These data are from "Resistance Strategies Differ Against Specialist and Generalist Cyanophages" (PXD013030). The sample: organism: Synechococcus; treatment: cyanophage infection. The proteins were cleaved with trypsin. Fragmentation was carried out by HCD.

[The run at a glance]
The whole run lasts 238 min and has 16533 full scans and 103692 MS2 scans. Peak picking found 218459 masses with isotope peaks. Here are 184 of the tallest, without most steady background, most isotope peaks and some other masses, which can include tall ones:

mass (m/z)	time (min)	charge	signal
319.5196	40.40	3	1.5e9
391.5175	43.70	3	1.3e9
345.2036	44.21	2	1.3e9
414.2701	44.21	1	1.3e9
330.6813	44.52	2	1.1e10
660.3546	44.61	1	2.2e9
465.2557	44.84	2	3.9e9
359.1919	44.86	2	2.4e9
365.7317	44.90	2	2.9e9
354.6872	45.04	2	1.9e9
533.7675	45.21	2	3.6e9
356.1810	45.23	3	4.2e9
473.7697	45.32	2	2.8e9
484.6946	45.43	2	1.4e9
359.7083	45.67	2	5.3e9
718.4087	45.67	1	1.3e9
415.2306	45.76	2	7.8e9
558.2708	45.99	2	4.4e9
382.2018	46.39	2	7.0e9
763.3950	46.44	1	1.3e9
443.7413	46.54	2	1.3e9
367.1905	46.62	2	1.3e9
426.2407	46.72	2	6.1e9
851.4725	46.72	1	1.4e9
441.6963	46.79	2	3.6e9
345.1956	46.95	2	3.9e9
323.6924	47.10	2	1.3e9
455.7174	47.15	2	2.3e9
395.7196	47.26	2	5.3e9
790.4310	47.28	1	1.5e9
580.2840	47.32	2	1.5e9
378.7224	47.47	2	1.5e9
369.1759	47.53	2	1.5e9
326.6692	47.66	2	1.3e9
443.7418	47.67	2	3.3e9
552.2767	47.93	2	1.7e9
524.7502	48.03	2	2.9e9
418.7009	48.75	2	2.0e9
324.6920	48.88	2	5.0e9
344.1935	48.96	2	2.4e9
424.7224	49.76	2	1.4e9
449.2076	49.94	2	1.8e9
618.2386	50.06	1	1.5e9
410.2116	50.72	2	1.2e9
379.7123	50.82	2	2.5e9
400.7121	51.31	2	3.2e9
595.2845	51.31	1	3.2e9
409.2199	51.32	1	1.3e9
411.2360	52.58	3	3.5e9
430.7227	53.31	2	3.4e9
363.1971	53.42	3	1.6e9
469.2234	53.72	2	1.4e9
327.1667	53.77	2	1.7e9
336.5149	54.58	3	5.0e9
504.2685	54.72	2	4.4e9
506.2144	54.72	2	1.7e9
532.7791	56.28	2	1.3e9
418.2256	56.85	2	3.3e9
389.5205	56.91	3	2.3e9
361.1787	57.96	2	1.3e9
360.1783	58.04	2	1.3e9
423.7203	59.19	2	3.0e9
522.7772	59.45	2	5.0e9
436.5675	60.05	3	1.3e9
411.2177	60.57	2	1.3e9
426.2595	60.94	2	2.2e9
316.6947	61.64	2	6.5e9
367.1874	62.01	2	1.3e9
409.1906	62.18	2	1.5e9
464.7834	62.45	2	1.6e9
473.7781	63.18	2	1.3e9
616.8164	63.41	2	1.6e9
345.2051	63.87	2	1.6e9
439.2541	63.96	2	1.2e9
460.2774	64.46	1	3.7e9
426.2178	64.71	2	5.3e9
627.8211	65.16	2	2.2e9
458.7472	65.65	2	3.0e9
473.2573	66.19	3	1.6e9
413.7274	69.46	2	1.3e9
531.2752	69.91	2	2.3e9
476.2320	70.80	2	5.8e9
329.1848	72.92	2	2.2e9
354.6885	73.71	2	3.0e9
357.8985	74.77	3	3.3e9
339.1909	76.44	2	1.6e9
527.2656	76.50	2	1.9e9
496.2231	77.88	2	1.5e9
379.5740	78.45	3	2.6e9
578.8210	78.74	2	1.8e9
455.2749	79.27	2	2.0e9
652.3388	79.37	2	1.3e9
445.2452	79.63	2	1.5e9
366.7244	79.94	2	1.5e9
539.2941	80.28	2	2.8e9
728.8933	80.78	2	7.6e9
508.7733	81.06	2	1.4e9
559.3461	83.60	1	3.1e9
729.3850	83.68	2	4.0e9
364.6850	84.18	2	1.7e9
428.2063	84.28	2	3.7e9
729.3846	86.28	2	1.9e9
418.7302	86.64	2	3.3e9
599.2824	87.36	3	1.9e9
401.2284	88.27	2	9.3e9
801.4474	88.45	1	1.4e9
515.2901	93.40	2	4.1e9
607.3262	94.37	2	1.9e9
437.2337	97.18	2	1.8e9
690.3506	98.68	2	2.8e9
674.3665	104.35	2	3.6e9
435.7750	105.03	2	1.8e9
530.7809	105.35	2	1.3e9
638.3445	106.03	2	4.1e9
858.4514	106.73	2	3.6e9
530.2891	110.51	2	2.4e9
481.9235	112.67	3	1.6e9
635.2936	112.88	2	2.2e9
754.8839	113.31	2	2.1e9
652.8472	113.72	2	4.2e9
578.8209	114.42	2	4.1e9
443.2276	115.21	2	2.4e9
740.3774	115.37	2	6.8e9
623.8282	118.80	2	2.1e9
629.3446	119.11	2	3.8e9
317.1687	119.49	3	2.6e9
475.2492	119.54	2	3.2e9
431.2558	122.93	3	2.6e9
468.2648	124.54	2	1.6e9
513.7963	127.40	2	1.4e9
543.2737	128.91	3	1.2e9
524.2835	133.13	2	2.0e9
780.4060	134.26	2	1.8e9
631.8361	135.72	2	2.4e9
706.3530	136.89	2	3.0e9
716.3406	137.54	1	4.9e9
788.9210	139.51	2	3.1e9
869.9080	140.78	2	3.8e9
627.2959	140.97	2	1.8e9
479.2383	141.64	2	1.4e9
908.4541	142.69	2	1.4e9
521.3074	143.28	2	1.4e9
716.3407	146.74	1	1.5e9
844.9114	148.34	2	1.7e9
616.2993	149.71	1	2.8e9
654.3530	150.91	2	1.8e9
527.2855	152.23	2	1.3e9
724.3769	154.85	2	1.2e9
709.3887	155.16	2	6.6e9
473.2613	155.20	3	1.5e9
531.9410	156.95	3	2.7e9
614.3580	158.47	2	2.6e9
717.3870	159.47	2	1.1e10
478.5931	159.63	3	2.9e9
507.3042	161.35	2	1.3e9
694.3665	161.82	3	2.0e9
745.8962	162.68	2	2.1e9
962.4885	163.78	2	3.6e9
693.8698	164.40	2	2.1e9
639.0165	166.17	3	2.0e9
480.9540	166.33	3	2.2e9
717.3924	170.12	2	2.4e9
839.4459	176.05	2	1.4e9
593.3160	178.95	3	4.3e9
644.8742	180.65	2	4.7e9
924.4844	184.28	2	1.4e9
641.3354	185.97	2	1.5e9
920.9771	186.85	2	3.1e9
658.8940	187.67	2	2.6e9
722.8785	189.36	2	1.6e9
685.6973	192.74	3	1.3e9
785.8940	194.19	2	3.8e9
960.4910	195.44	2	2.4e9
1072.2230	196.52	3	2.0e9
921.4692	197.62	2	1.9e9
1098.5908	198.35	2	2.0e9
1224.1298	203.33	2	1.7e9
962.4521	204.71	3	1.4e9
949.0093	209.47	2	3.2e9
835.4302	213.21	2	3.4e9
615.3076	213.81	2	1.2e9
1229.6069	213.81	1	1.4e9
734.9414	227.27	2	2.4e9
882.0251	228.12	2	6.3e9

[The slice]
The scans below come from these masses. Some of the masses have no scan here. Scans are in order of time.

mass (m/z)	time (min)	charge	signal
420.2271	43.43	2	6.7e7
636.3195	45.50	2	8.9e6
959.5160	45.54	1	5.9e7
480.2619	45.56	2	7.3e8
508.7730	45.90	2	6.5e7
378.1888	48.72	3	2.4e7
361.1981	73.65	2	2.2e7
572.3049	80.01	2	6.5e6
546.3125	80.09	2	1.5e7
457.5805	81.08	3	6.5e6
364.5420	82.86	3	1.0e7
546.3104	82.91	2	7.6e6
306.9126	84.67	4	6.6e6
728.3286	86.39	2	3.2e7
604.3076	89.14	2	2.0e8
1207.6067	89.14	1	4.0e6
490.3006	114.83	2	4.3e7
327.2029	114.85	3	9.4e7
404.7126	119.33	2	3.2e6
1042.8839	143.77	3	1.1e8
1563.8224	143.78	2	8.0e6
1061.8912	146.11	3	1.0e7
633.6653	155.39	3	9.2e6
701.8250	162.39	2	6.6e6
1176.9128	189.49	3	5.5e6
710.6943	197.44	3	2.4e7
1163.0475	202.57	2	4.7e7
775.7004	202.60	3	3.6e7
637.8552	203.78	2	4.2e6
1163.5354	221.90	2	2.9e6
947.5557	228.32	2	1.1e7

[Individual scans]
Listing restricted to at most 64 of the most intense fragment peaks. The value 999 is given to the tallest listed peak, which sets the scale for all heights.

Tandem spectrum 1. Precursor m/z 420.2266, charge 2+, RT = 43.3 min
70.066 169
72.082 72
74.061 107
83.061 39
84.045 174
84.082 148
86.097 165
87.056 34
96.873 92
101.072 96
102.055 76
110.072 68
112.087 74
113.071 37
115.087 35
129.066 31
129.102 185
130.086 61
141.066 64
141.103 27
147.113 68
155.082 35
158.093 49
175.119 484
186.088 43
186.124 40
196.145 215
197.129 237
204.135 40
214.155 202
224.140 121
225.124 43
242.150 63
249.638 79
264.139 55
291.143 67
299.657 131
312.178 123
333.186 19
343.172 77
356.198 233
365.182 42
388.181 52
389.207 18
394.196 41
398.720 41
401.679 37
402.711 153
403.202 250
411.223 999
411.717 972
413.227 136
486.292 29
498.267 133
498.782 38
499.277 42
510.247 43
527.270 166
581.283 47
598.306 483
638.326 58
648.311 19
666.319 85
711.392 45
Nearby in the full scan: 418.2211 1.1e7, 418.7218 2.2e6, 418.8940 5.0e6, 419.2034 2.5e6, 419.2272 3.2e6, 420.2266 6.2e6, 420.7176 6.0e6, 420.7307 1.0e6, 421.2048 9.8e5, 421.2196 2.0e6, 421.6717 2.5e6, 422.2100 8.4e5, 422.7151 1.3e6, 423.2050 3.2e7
Peak labels:
mz,ion
175.119,y1 +R
312.178,y2 +H
413.227,y3 +T
527.270,y4 +N
264.139,y4(2+)
598.306,y5 +A
299.657,y5(2+)
711.392,y6 +L
356.198,y6(2+)
242.150,b2 +QL
158.093,y1-NH3
510.247,y4-NH3
581.283,y5-NH3
291.143,y5-NH3(2+)
224.140,b2-H2O
225.124,b2-NH3
648.311,b6-NH3
101.072,a1
214.155,a2
411.223,parent-H2O(2+)
411.717,parent-NH3(2+)
186.088,AN internal
74.061,imm(T)
84.045,imm(Q-NH3)
86.097,imm(L/I)
87.056,imm(N)
110.072,imm(H)
112.087,imm(R-NH3)
Ranked matches:
1. QLANTHR (prob. 99%)

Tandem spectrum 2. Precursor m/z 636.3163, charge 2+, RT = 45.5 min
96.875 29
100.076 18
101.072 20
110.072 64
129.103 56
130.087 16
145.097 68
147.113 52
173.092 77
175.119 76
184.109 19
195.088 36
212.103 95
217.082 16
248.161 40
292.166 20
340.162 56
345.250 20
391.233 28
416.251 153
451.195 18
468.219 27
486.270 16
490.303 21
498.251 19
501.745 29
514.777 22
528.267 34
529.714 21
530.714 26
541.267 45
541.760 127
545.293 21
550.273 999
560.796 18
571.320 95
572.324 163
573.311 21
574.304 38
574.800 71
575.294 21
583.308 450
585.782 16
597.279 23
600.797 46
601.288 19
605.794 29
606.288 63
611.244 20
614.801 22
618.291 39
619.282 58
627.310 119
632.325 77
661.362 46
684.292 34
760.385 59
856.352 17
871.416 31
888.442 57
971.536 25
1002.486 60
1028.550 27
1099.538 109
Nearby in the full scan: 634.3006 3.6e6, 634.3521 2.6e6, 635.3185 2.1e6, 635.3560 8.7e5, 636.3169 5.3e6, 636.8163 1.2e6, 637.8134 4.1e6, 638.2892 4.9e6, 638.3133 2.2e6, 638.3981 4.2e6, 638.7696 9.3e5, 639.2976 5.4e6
Peak labels:
mz,ion
147.113,y1 +K
248.161,y2 +T
416.251,y4 +PA
545.293,y5 +E
632.325,y6 +S
760.385,y7 +Q
888.442,y8 +Q
1002.486,y9 +N
501.745,y9(2+)
1099.538,y10 +P
550.273,y10(2+)
600.797,y11(2+) +T
173.092,b2 +AT
129.103,y1-H2O
130.087,y1-NH3
528.267,y5-NH3
871.416,y8-NH3
541.267,y10-H2O(2+)
541.760,y10-NH3(2+)
145.097,a2
627.310,parent-H2O(2+)
184.109,PN-CO internal
212.103,PN internal
217.082,SE internal
340.162,PNQ internal
468.219,PNQQ internal
684.292,PNQQSE internal
101.072,imm(Q)
Ranked matches:
1. ATPNQQSEPATK (prob. 99%)

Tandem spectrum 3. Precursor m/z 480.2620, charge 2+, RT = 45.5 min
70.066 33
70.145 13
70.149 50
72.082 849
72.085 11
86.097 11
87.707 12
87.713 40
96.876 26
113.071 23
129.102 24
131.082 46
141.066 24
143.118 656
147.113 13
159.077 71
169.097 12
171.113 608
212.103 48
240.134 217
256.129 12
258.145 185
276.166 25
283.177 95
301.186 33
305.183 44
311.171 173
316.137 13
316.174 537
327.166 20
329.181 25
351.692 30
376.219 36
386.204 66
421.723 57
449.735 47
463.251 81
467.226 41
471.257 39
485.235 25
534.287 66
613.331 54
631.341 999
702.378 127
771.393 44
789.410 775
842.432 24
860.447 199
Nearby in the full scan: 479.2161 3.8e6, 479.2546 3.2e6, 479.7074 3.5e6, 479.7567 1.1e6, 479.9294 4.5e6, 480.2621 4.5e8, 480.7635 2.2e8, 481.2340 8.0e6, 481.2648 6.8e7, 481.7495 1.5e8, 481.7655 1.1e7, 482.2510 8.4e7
Peak labels:
mz,ion
147.113,y1 +K
305.183,y3 +GT
376.219,y4 +A
463.251,y5 +S
534.287,y6 +A
631.341,y7 +P
316.174,y7(2+)
702.378,y8 +A
351.692,y8(2+)
789.410,y9 +S
860.447,y10 +A
171.113,b2 +VA
258.145,b3 +S
329.181,b4 +A
129.102,y1-H2O
613.331,y7-H2O
771.393,y9-H2O
386.204,y9-H2O(2+)
842.432,y10-H2O
421.723,y10-H2O(2+)
240.134,b3-H2O
311.171,b4-H2O
143.118,a2
301.186,a4
471.257,parent-H2O(2+)
131.082,AS-CO internal
141.066,AS-H2O internal
159.077,AS internal
169.097,AP internal
256.129,SAP internal
327.166,ASAP internal
485.235,PASAGT internal
70.066,imm(P)
72.082,imm(V)
Ranked matches:
1. VASAPASAGTK (prob. 99%)

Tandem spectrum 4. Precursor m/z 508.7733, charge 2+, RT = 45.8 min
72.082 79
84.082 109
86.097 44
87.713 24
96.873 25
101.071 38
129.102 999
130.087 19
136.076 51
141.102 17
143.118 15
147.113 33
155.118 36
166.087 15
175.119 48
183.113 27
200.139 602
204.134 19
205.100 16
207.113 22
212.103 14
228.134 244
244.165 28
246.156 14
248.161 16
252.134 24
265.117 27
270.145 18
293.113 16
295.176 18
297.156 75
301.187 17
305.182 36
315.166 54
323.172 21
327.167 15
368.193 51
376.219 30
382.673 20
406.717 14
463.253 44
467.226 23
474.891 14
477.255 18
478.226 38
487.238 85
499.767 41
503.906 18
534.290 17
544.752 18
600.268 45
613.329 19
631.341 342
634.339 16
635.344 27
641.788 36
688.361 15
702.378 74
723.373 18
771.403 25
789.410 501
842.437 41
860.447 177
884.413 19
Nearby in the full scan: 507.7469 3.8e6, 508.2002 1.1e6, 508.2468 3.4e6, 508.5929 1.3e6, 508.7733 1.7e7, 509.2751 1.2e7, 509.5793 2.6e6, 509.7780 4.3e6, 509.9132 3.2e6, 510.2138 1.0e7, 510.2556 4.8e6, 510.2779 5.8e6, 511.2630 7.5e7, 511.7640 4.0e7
Relative to scan 3, this peptide measures about 57.02 Da heavier. The peaks in common include that scan's y3, y4, y5, y6, y7, y8, y9 and y10. Moved by the same mass: that scan's b2 to 228.134, b3 to 315.166.
Peak labels:
mz,ion
147.113,y1 +K
248.161,y2 +T
305.182,y3 +G
376.219,y4 +A
463.253,y5 +S
534.290,y6 +A
631.341,y7 +P
702.378,y8 +A
789.410,y9 +S
860.447,y10 +A
228.134,b2 +(+57.02)-VA
315.166,b3 +S
130.087,y1-NH3
613.329,y7-H2O
771.403,y9-H2O
842.437,y10-H2O
297.156,b3-H2O
368.193,b4-H2O
129.102,a1
200.139,a2
499.767,parent-H2O(2+)
327.167,ASAP internal
72.082,imm(V)
84.082,imm(K-NH3)
Ranked matches:
1. (+57.02)-VASAPASAGTK (prob. 80%)

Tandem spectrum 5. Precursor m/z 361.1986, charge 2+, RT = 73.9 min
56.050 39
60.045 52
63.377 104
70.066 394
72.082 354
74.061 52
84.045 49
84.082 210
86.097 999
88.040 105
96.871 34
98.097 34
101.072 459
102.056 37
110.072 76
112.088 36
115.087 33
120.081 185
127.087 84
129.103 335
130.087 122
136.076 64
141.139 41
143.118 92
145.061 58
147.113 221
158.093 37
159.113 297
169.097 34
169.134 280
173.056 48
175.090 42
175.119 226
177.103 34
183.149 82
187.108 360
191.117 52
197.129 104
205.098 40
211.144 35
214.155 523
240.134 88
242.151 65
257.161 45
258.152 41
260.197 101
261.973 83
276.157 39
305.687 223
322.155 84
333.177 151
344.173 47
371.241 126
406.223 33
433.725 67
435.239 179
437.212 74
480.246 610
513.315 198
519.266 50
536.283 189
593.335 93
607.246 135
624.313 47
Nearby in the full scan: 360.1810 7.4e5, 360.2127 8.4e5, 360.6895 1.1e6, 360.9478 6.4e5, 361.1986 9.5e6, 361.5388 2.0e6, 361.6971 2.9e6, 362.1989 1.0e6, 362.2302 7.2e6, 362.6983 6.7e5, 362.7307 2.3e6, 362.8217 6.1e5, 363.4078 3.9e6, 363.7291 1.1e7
Peak labels:
mz,ion
147.113,y1 +K
333.177,y3 +DA
480.246,y4 +F
242.151,b3 +AAV
129.103,y1-H2O
130.087,y1-NH3
115.087,a2
214.155,a3
72.082,imm(V)
84.082,imm(K-NH3)
88.040,imm(D)
120.081,imm(F)
Ranked matches:
1. AAVFDAK (prob. 60%)

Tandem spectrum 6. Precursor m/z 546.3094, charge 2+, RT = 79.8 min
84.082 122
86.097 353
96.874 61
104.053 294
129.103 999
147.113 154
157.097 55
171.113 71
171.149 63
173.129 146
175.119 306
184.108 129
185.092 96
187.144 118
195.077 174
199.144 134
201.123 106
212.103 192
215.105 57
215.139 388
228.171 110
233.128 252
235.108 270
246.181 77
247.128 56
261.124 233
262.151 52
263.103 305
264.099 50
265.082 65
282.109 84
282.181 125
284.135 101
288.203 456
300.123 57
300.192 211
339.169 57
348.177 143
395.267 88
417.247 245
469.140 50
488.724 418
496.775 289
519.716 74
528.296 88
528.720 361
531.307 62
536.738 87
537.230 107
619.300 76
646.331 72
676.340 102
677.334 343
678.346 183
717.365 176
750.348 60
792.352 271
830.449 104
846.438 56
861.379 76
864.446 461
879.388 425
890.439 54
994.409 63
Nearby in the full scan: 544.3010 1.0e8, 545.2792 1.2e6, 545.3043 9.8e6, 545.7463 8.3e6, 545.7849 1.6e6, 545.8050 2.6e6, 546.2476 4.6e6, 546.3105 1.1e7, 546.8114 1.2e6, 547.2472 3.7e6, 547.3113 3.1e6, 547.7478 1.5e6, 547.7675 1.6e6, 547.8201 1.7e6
Peak labels:
mz,ion
147.113,y1 +K
246.181,y2 +V
864.446,y8
496.775,y9(2+) +K
228.171,b2 +VK
846.438,b8
129.103,y1-H2O
84.082,imm(K-NH3)
Ranked matches:
1. VKGEFDAVVK (prob. 90%)
Likely interfering peptide: NPSDMEEIR, 2+, precursor 545.75. Ions: y1 175.119, b2 212.103, y2 288.203, y3 417.247, y5 677.334, y6 792.352, y7 879.388

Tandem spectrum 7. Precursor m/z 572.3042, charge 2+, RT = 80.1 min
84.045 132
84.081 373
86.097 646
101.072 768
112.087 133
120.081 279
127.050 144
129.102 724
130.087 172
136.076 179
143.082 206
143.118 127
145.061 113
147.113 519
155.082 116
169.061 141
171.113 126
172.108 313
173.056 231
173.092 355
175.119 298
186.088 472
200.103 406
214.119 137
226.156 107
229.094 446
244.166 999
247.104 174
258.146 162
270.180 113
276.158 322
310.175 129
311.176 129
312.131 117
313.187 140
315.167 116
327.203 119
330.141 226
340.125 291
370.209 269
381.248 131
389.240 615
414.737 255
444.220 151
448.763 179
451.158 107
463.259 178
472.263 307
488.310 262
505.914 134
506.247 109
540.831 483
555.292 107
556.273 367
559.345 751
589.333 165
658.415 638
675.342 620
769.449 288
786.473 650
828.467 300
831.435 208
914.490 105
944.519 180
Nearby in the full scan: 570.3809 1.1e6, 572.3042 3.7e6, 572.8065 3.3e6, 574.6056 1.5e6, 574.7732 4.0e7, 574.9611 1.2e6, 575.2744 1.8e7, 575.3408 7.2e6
Peak labels:
mz,ion
147.113,y1 +K
276.158,y2 +E
389.240,y3 +L
488.310,y4 +V
559.345,y5 +A
658.415,y6 +V
786.473,y7 +Q
173.056,b2 +GD
129.102,y1-H2O
130.087,y1-NH3
258.146,y2-H2O
769.449,y7-NH3
448.763,y8-H2O(2+)
340.125,b4-H2O
145.061,a2
270.180,VAV internal
84.045,imm(E-H2O)
84.081,imm(K-NH3)
86.097,imm(L/I)
101.072,imm(Q)
Ranked matches:
1. GDGQQVAVLEK (prob. 99%)

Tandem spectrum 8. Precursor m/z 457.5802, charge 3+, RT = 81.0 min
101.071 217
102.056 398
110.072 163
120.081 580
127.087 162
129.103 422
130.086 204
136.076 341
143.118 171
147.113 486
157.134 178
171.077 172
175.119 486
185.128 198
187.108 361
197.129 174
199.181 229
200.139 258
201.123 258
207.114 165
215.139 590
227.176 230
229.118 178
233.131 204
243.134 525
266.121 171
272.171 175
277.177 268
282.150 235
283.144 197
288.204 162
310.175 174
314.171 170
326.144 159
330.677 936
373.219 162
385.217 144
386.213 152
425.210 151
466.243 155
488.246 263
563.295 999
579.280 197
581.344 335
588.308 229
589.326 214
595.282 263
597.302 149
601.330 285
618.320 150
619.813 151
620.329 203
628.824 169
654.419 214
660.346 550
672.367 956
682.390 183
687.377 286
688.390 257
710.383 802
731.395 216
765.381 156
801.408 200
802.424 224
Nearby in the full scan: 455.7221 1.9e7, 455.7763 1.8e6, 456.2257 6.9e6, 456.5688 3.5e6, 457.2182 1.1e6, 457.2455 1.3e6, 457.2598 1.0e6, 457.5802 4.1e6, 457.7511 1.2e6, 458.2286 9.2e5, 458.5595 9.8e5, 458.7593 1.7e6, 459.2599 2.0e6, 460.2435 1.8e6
Peak labels:
mz,ion
175.119,y1 +R
466.243,y3 +YQ
563.295,y4 +P
282.150,y4(2+)
660.346,y5 +P
330.677,y5(2+)
628.824,y10(2+)
229.118,b2 +LD
385.217,b3 +R
581.344,b5 +PV
710.383,b6 +E
619.813,y10-H2O(2+)
201.123,a2
682.390,a6
101.071,imm(Q)
102.056,imm(E)
136.076,imm(Y)
Ranked matches:
1. LDRPVEPPYQR selected as M+1 (prob. 99%)

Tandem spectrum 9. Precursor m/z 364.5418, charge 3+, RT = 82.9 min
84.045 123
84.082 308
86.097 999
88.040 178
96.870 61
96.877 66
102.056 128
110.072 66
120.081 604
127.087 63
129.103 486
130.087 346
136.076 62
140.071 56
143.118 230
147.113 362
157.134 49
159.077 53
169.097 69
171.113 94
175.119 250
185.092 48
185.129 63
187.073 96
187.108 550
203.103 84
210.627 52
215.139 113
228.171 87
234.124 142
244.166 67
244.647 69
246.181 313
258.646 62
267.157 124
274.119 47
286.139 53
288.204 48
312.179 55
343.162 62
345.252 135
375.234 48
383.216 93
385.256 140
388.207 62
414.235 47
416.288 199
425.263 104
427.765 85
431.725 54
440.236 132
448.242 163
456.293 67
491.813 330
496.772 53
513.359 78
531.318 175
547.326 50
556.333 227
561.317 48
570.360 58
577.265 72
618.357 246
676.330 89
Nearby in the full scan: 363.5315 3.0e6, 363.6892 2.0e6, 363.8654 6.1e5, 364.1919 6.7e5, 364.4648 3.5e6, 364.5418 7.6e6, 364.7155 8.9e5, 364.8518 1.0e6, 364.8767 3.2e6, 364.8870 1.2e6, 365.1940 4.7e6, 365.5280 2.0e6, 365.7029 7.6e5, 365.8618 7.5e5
The same neutral mass as scan 6, in a different charge state, but 3 min later. Shared peaks include scan 6's b2, y1, y2 and y9(2+).
Peak labels:
mz,ion
147.113,y1 +K
246.181,y2 +V
345.252,y3 +V
416.288,y4 +A
531.318,y5 +D
496.772,y9(2+)
228.171,b2 +VK
414.235,b4 +GE
676.330,b6 +FD
129.103,y1-H2O
130.087,y1-NH3
286.139,DAV internal
84.045,imm(E-H2O)
84.082,imm(K-NH3)
88.040,imm(D)
102.056,imm(E)
120.081,imm(F)
Ranked matches:
1. VKGEFDAVVK (prob. 99%)

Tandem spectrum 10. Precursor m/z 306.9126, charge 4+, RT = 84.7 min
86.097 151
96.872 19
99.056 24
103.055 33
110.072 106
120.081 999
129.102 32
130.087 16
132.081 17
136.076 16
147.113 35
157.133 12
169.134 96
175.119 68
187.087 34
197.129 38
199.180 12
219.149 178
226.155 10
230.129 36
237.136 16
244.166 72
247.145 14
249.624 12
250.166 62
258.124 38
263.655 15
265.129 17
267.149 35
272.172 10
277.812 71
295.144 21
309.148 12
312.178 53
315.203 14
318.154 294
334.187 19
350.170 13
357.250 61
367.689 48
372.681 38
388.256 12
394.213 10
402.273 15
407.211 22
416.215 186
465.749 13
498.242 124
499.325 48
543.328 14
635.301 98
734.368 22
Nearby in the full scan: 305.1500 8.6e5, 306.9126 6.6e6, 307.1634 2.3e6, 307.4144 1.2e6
Peak labels:
mz,ion
175.119,y1 +R
312.178,y2 +H
498.242,y4 +GE
249.624,y4(2+)
635.301,y5 +H
318.154,y5(2+)
734.368,y6 +V
367.689,y6(2+)
416.215,y7(2+) +P
277.812,y7(3+)
465.749,y8(2+) +V
295.144,b2 +FF
394.213,b3 +V
309.148,y5-H2O(2+)
407.211,y7-H2O(2+)
267.149,a2
169.134,VP-CO internal
197.129,VP internal
219.149,FV-CO internal
237.136,VH internal
247.145,FV internal
334.187,PVH internal
110.072,imm(H)
120.081,imm(F)
Ranked matches:
1. FFVPVHGEHR (prob. 99%)

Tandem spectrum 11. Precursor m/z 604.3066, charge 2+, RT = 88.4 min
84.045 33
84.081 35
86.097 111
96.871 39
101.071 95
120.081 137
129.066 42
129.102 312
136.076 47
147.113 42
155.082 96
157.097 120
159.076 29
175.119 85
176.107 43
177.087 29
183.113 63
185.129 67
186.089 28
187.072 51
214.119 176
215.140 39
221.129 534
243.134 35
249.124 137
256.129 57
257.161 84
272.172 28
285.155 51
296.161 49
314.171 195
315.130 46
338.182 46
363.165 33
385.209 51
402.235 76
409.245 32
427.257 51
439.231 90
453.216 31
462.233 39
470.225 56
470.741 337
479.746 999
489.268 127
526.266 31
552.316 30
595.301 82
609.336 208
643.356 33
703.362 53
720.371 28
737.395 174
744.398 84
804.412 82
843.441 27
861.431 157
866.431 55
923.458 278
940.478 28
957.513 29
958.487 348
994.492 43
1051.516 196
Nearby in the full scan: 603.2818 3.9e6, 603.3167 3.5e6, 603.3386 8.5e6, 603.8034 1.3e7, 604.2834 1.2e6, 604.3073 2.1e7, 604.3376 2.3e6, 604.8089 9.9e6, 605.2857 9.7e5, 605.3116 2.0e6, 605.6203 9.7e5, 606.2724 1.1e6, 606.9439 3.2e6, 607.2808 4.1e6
Peak labels:
mz,ion
175.119,y1 +R
338.182,y2 +Y
439.231,y3 +T
552.316,y4 +L
609.336,y5 +G
737.395,y6 +Q
866.431,y7 +E
923.458,y8 +G
462.233,y8(2+)
994.492,y9 +A
1051.516,y10 +G
526.266,y10(2+)
157.097,b2 +GV
214.119,b3 +G
285.155,b4 +A
720.371,y6-NH3
129.102,a2
257.161,a4
595.301,parent-H2O(2+)
186.089,GAG internal
315.130,GEQ internal
84.045,imm(E-H2O)
86.097,imm(L/I)
101.071,imm(Q)
136.076,imm(Y)
Ranked matches:
1. GVGAGEQGLTYR (prob. 99%)

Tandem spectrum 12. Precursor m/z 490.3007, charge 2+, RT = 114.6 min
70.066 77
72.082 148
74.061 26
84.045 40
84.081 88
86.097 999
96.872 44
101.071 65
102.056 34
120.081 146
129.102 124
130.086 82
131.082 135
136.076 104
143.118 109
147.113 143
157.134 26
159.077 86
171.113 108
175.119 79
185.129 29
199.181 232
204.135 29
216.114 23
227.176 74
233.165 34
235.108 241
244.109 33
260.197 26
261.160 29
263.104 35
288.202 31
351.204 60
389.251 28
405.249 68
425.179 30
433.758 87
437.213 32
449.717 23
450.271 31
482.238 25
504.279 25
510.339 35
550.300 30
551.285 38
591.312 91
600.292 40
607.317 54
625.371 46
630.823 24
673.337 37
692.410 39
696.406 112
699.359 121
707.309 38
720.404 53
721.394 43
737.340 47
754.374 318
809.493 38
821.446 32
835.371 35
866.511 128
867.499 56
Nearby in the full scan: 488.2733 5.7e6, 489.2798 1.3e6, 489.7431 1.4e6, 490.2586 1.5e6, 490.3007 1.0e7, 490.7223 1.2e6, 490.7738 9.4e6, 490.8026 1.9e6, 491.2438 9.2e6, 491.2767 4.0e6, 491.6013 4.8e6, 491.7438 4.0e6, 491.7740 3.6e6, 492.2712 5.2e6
Peak labels:
mz,ion
147.113,y1 +K
260.197,y2 +I
510.339,y4 +HL
625.371,y5 +D
696.406,y6 +A
809.493,y7 +L
405.249,y7(2+)
866.511,y8 +G
433.758,y8(2+)
171.113,b2 +LG
607.317,b6
720.404,b7 +L
129.102,y1-H2O
130.086,y1-NH3
143.118,a2
692.410,a7
437.213,LADH internal
84.081,imm(K-NH3)
86.097,imm(L/I)
Ranked matches:
1. LGLADHLIK (prob. 99%)

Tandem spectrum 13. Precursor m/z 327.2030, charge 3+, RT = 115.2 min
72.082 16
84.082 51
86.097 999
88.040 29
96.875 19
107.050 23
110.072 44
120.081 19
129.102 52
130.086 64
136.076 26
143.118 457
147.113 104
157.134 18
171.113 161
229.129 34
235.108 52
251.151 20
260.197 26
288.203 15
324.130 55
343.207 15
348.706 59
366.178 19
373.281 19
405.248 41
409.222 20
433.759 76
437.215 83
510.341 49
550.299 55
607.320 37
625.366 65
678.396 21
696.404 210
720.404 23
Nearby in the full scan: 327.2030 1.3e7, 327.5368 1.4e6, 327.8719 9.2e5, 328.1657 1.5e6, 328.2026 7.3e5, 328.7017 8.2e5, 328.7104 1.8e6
The same neutral mass as scan 12, at another charge. The peaks in common include scan 12's b7, y1, y2, y4, y5, y6, y7(2+) and y8(2+).
Peak labels:
mz,ion
147.113,y1 +K
260.197,y2 +I
373.281,y3 +L
510.341,y4 +H
625.366,y5 +D
696.404,y6 +A
348.706,y6(2+)
405.248,y7(2+) +L
433.759,y8(2+) +G
171.113,b2 +LG
607.320,b6
720.404,b7 +L
129.102,y1-H2O
130.086,y1-NH3
678.396,y6-H2O
143.118,a2
251.151,HL internal
324.130,ADH internal
366.178,DHL internal
437.215,LADH internal
84.082,imm(K-NH3)
86.097,imm(L/I)
88.040,imm(D)
110.072,imm(H)
Ranked matches:
1. LGLADHLIK (prob. 99%)

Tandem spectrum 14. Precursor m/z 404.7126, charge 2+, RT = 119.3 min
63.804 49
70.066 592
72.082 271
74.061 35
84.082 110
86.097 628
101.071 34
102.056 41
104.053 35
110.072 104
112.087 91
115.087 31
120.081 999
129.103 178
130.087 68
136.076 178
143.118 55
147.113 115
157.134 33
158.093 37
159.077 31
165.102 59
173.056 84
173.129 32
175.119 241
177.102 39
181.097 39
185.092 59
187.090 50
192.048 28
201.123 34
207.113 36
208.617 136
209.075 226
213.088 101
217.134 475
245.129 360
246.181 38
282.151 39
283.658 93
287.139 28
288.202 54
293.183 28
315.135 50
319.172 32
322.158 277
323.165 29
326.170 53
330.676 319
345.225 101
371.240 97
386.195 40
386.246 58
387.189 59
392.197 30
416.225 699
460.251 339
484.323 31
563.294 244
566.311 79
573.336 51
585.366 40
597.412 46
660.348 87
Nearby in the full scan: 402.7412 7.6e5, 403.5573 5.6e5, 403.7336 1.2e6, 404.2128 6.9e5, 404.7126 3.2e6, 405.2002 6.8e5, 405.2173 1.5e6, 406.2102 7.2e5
Peak labels:
mz,ion
175.119,y1 +R
319.172,y3 +GS
416.225,y4 +P
208.617,y4(2+)
563.294,y5 +F
282.151,y5(2+)
660.348,y6 +P
330.676,y6(2+)
245.129,b2 +FP
392.197,b3 +F
158.093,y1-NH3
217.134,a2
70.066,imm(P)
112.087,imm(R-NH3)
120.081,imm(F)
Ranked matches:
1. FPFPGSR selected as M+1 (prob. 95%)

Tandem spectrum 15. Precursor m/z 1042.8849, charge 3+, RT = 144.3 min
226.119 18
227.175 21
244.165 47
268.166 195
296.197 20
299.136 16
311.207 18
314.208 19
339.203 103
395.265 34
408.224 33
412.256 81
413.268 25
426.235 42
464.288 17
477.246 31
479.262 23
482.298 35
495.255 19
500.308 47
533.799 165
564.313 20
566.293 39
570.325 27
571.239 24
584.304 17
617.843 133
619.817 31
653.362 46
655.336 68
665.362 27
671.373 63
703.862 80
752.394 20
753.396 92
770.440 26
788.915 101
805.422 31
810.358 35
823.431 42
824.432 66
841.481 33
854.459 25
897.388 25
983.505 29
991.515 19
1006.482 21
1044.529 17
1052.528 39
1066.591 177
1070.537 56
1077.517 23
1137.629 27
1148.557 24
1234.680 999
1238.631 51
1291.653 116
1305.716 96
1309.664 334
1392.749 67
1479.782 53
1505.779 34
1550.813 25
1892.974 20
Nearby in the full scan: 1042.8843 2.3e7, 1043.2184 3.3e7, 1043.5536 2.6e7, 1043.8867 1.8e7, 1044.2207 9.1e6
Peak labels:
mz,ion
244.165,y2 +PK
412.256,y4 +PA
570.325,y6 +SA
671.373,y7 +T
770.440,y8 +V
841.481,y9 +A
1066.591,y11 +PQ
533.799,y11(2+)
1137.629,y12 +A
1234.680,y13 +P
617.843,y13(2+)
1305.716,y14 +A
653.362,y14(2+)
1392.749,y15 +S
1479.782,y16 +S
1550.813,y17 +A
227.175,b2 +IL
314.208,b3 +S
500.308,b5 +VS
854.459,b9
983.505,b10 +E
1070.537,b11 +S
1238.631,b13 +PA
1309.664,b14 +A
1505.779,b16 +PV
1892.974,b21
296.197,b3-H2O
395.265,b4-H2O
482.298,b5-H2O
1052.528,b11-H2O
1291.653,b14-H2O
226.119,PQ internal
268.166,APV internal
339.203,AAPV internal
426.235,PVAAS internal
564.313,PAPQAV internal
571.239,PAGEES internal
584.304,PQAVTS internal
Ranked matches:
1. ILSVSPAGEESPAAPVAASSAPAPQAVTSAPAPK (prob. 99%)

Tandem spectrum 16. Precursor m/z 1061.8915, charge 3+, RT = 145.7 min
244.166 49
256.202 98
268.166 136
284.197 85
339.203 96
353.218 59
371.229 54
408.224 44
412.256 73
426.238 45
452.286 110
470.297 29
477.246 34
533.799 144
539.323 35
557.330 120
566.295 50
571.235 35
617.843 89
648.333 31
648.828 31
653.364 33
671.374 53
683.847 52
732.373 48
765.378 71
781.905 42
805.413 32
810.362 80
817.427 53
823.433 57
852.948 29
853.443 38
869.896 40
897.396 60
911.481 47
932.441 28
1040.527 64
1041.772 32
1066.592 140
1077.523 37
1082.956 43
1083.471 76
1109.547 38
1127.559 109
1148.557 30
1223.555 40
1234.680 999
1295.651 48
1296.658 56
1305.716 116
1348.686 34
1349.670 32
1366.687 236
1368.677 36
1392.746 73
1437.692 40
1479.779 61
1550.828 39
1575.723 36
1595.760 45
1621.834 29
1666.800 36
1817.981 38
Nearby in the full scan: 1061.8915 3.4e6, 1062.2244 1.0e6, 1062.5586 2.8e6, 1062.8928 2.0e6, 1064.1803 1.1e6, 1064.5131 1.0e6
Relative to scan 15, the neutral mass is about 57.02 Da heavier. Recurring here: that scan's y11(2+), y13, y13(2+), y14, y14(2+), y15, y16 and y17. Shifted by that mass: scan 15's b2 to 284.197, b3 to 371.229, b5 to 557.330, b9 to 911.481, b10 to 1040.527.
Peak labels:
mz,ion
244.166,y2 +PK
412.256,y4 +PA
671.374,y7 +TSA
1066.592,y11
533.799,y11(2+)
1234.680,y13 +PA
617.843,y13(2+)
1305.716,y14 +A
653.364,y14(2+)
1392.746,y15 +S
1479.779,y16 +S
1550.828,y17 +A
1817.981,y20 +PVA
284.197,b2 +(+57.02)-IL
371.229,b3 +S
470.297,b4 +V
557.330,b5 +S
911.481,b9
1040.527,b10 +E
1127.559,b11 +S
1295.651,b13 +PA
1366.687,b14 +A
353.218,b3-H2O
452.286,b4-H2O
539.323,b5-H2O
1109.547,b11-H2O
1348.686,b14-H2O
256.202,a2
268.166,APV internal
339.203,AAPV internal
426.238,PVAAS internal
571.235,PAGEES internal
1296.658,b13 iso1
Ranked matches:
1. (+57.02)-ILSVSPAGEESPAAPVAASSAPAPQAVTSAPAPK (prob. 60%)

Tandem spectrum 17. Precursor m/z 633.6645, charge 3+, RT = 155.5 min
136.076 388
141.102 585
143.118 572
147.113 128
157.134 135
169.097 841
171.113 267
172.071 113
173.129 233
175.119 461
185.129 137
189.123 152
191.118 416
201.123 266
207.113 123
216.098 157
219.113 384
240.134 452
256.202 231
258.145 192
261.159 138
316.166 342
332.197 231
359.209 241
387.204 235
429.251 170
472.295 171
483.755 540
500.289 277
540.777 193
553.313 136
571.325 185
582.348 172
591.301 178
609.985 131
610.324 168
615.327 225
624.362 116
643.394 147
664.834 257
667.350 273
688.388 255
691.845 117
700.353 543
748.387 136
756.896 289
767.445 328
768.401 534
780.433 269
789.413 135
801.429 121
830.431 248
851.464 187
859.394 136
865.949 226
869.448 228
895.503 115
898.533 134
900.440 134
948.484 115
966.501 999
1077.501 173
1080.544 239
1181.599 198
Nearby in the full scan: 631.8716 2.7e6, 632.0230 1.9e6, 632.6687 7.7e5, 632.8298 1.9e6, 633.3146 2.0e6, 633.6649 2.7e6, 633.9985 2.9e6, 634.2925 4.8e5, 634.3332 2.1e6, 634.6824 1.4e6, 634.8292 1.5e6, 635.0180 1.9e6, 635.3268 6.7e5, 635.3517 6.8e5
Peak labels:
mz,ion
175.119,y1 +R
553.313,y4 +SYK
667.350,y5 +N
768.401,y6 +T
869.448,y7 +T
966.501,y8 +P
483.755,y8(2+)
1080.544,y9 +N
540.777,y9(2+)
1181.599,y10 +T
591.301,y10(2+)
664.834,y11(2+) +F
700.353,y12(2+) +A
756.896,y13(2+) +L
830.431,y14(2+) +F
865.949,y15(2+) +A
609.985,y16(3+) +P
169.097,b2 +AP
240.134,b3 +A
387.204,b4 +F
500.289,b5 +L
571.325,b6 +A
948.484,y8-H2O
691.845,y12-NH3(2+)
748.387,y13-NH3(2+)
801.429,b8-H2O
141.102,a2
359.209,a4
472.295,a5
157.134,LA-CO internal
185.129,LA internal
191.118,AF-CO internal
216.098,TN internal
219.113,AF internal
261.159,FL internal
316.166,PAF internal
332.197,AFL internal
429.251,PAFL internal
136.076,imm(Y)
610.324,y16(3+) iso1
Ranked matches:
1. APAFLAFTNPTTNSYKR (prob. 99%)

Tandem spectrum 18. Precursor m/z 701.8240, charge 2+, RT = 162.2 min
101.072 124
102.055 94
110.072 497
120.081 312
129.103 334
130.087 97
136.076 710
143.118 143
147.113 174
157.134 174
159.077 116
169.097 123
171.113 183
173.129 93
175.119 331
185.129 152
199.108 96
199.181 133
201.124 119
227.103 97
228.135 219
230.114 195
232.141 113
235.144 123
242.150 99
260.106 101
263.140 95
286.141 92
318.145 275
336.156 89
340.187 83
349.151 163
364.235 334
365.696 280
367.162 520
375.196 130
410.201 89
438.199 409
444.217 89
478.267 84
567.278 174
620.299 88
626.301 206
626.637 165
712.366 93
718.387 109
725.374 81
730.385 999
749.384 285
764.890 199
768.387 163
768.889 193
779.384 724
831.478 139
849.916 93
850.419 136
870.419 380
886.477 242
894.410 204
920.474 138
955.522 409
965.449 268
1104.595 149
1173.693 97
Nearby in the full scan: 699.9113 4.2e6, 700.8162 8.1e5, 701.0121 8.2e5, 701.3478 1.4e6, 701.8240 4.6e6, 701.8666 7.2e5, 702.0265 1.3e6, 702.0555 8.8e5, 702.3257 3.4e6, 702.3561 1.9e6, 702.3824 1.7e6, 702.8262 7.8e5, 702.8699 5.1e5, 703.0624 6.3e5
Peak labels:
mz,ion
175.119,y1 +R
779.384,y6
894.410,y7 +D
965.449,y8 +A
367.162,b4
438.199,b5 +A
349.151,b4-H2O
410.201,a5
230.114,TGA internal
101.072,imm(Q)
136.076,imm(Y)
Ranked matches:
1. (-17.03)-QPTGAADPASYWR (prob. 90%)

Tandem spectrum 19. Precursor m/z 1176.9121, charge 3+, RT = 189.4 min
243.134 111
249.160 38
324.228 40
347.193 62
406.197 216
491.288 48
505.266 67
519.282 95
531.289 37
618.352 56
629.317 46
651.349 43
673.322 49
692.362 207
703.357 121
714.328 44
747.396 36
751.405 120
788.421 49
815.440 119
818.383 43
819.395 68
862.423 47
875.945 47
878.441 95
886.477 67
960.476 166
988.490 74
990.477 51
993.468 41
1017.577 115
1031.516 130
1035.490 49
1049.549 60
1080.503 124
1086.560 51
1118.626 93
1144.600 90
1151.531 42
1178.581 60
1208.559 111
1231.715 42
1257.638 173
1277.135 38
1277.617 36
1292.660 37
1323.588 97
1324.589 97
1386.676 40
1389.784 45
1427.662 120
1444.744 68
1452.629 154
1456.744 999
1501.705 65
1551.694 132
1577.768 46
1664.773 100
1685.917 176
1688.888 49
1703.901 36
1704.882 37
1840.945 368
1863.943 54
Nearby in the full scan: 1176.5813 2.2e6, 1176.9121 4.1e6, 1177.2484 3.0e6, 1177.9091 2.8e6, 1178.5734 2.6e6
Peak labels:
mz,ion
703.357,y6
818.383,y7 +D
988.490,y9 +GL
1257.638,y12 +PTA
629.317,y12(2+)
1386.676,y13 +E
1501.705,y14 +D
1664.773,y15 +Y
1427.662,b13
714.328,b13(2+)
819.395,b15(2+) +PL
875.945,b16(2+) +L
1863.943,b17 +L
Ranked matches:
1. ALIDNPQRGDEAM(+15.99)PLLLYDEPTAGLDPVAC(+57.02)TR selected as M+1 (prob. 85%)

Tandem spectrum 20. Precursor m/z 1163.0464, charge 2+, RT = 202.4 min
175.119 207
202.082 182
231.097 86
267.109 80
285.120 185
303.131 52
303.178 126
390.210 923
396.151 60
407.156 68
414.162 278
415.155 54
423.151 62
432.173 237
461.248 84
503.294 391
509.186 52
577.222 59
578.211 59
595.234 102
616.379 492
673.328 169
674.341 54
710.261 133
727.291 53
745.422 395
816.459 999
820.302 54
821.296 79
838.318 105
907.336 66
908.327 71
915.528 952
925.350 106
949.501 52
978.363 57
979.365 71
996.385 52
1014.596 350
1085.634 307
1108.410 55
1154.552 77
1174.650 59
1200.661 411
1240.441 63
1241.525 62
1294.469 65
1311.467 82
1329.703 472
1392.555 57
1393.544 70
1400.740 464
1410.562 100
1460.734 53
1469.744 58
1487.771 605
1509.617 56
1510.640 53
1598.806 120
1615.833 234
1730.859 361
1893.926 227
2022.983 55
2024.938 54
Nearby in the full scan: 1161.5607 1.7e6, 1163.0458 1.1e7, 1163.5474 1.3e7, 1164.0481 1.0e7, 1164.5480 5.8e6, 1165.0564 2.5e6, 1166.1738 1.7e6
Peak labels:
mz,ion
175.119,y1 +R
303.178,y2 +Q
390.210,y3 +S
503.294,y4 +I
616.379,y5 +L
745.422,y6 +E
816.459,y7 +A
915.528,y8 +V
1014.596,y9 +V
1085.634,y10 +A
1200.661,y11 +D
1329.703,y12 +E
1400.740,y13 +A
1487.771,y14 +S
1615.833,y15 +Q
1730.859,y16 +D
1893.926,y17 +Y
202.082,b2 +NS
303.131,b3 +T
432.173,b4 +E
595.234,b5 +Y
710.261,b6 +D
838.318,b7 +Q
925.350,b8 +S
996.385,b9 +A
1410.562,b13
1598.806,y15-NH3
285.120,b3-H2O
414.162,b4-H2O
577.222,b5-H2O
578.211,b5-NH3
821.296,b7-NH3
907.336,b8-H2O
908.327,b8-NH3
979.365,b9-NH3
1108.410,b10-NH3
1294.469,b12-NH3
1392.555,b13-H2O
1393.544,b13-NH3
231.097,TE internal
407.156,YDQ internal
509.186,TEYD internal
Ranked matches:
1. NSTEYDQSAEDAVVAELISQR (prob. 99%)

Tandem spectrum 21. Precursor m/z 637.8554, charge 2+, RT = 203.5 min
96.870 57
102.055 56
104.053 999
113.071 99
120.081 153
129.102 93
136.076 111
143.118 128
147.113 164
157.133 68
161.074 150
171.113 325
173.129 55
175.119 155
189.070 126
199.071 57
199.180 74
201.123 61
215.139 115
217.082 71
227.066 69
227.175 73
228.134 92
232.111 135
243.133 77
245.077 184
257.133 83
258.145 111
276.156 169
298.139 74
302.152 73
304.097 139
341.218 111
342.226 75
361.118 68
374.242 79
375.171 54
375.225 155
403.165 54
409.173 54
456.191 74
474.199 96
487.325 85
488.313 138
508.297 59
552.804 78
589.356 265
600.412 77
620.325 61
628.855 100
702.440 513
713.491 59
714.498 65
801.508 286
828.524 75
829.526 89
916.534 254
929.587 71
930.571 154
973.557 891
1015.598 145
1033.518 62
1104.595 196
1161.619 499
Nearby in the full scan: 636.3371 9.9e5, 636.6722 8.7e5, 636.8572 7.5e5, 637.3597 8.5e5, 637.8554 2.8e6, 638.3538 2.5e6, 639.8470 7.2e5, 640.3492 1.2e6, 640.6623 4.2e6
Peak labels:
mz,ion
147.113,y1 +K
276.156,y2 +E
375.225,y3 +V
488.313,y4 +L
589.356,y5 +T
702.440,y6 +L
801.508,y7 +V
916.534,y8 +D
973.557,y9 +G
1104.595,y10 +M
552.804,y10(2+)
1161.619,y11 +G
171.113,b2 +LG
302.152,b3 +M
474.199,b5 +GD
129.102,y1-H2O
258.145,y2-H2O
456.191,b5-H2O
143.118,a2
628.855,parent-H2O(2+)
161.074,GM-CO internal
189.070,GM internal
215.139,LT internal
304.097,MGD internal
361.118,GMGD internal
403.165,MGDV internal
102.055,imm(E)
104.053,imm(M)
Ranked matches:
1. LGMGDVLTLVEK (prob. 99%)

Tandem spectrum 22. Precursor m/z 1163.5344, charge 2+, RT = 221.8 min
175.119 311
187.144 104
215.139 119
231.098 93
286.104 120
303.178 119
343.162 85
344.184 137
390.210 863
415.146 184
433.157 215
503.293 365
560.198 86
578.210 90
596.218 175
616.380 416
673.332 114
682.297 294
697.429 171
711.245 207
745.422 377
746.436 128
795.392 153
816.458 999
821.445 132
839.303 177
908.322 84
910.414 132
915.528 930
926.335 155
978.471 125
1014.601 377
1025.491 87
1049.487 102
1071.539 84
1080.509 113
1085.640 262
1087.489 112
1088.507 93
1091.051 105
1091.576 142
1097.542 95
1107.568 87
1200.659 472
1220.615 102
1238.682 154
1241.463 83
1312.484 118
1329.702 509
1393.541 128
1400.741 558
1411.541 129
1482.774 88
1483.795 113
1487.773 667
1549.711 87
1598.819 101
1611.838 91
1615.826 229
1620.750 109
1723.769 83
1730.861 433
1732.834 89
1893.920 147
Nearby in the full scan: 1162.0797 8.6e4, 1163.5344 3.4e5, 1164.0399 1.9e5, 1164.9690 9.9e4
Relative to scan 20, this peptide measures about 0.98 Da heavier. Shared peaks include scan 20's y10, y11, y12, y13, y14, y15, y16 and y17. Shifted by that mass: that scan's b4 to 433.157, b5 to 596.218, b6 to 711.245, b7 to 839.303, b8 to 926.335.
Peak labels:
mz,ion
175.119,y1 +R
303.178,y2 +Q
390.210,y3 +S
503.293,y4 +I
616.380,y5 +L
745.422,y6 +E
816.458,y7 +A
915.528,y8 +V
1014.601,y9 +V
1085.640,y10 +A
1200.659,y11 +D
1329.702,y12 +E
1400.741,y13 +A
1487.773,y14 +S
1615.826,y15 +Q
1730.861,y16 +D
1893.920,y17 +Y
433.157,b4
596.218,b5 +Y
711.245,b6 +D
839.303,b7 +Q
926.335,b8 +S
1312.484,b12
1411.541,b13 +V
1598.819,y15-NH3
286.104,b3-H2O
415.146,b4-H2O
578.210,b5-H2O
908.322,b8-H2O
1393.541,b13-H2O
231.098,TE internal
Ranked matches:
1. N(+0.98)STEYDQSAEDAVVAELISQR (prob. 99%)

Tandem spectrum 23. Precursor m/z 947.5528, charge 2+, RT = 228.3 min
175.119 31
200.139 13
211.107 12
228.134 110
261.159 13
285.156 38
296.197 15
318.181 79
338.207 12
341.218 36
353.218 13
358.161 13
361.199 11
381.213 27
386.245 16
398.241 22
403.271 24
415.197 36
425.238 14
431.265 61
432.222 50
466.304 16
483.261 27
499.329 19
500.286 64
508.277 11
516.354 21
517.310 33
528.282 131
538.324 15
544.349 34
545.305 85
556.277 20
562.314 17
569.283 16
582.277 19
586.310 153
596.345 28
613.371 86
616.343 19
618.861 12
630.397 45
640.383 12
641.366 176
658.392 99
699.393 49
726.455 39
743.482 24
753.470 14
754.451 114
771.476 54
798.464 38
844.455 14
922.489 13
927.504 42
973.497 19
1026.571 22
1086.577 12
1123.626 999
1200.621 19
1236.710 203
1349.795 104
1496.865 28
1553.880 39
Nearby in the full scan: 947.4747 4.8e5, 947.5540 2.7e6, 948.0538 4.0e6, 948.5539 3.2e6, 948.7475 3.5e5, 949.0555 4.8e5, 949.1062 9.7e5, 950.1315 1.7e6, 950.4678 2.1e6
Peak labels:
mz,ion
175.119,y1 +R
361.199,y2 +W
586.310,y5 +PGA
699.393,y6 +L
798.464,y7 +V
927.504,y8 +E
1026.571,y9 +V
1123.626,y10 +P
562.314,y10(2+)
1236.710,y11 +L
618.861,y11(2+)
1349.795,y12 +L
1496.865,y13 +F
1553.880,y14 +G
228.134,b2 +LN
341.218,b3 +L
398.241,b4 +G
545.305,b5 +F
658.392,b6 +L
771.476,b7 +L
569.283,y5-NH3
211.107,b2-NH3
381.213,b4-NH3
528.282,b5-NH3
640.383,b6-H2O
641.366,b6-NH3
753.470,b7-H2O
754.451,b7-NH3
200.139,a2
517.310,a5
630.397,a6
743.482,a7
261.159,FL internal
285.156,NLG internal
318.181,LGF internal
425.238,PVEV internal
431.265,LGFL internal
432.222,NLGF internal
538.324,PVEVL internal
Ranked matches:
1. LNLGFLLPVEVLPGAWR (prob. 98%)

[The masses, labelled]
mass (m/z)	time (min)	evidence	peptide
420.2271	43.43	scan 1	QLANTHR
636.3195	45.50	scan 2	ATPNQQSEPATK
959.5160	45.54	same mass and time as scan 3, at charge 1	VASAPASAGTK
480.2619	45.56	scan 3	VASAPASAGTK
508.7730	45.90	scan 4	(+57.02)-VASAPASAGTK (uncertain)
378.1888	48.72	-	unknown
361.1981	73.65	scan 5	AAVFDAK (uncertain)
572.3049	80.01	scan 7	GDGQQVAVLEK
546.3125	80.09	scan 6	VKGEFDAVVK
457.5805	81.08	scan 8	LDRPVEPPYQR selected as M+1
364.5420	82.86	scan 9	VKGEFDAVVK
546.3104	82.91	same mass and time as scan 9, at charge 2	VKGEFDAVVK
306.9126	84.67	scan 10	FFVPVHGEHR
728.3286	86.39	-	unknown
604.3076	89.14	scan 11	GVGAGEQGLTYR
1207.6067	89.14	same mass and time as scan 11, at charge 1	GVGAGEQGLTYR
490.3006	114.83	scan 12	LGLADHLIK
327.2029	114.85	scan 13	LGLADHLIK
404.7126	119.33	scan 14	FPFPGSR selected as M+1
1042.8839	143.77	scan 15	ILSVSPAGEESPAAPVAASSAPAPQAVTSAPAPK
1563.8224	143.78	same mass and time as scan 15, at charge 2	ILSVSPAGEESPAAPVAASSAPAPQAVTSAPAPK
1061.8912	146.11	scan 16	(+57.02)-ILSVSPAGEESPAAPVAASSAPAPQAVTSAPAPK (uncertain)
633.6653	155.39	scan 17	APAFLAFTNPTTNSYKR
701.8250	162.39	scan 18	(-17.03)-QPTGAADPASYWR
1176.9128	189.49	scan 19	ALIDNPQRGDEAM(+15.99)PLLLYDEPTAGLDPVAC(+57.02)TR selected as M+1
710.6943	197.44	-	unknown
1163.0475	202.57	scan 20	NSTEYDQSAEDAVVAELISQR
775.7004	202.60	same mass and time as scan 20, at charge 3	NSTEYDQSAEDAVVAELISQR
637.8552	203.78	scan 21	LGMGDVLTLVEK
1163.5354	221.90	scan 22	N(+0.98)STEYDQSAEDAVVAELISQR
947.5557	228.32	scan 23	LNLGFLLPVEVLPGAWR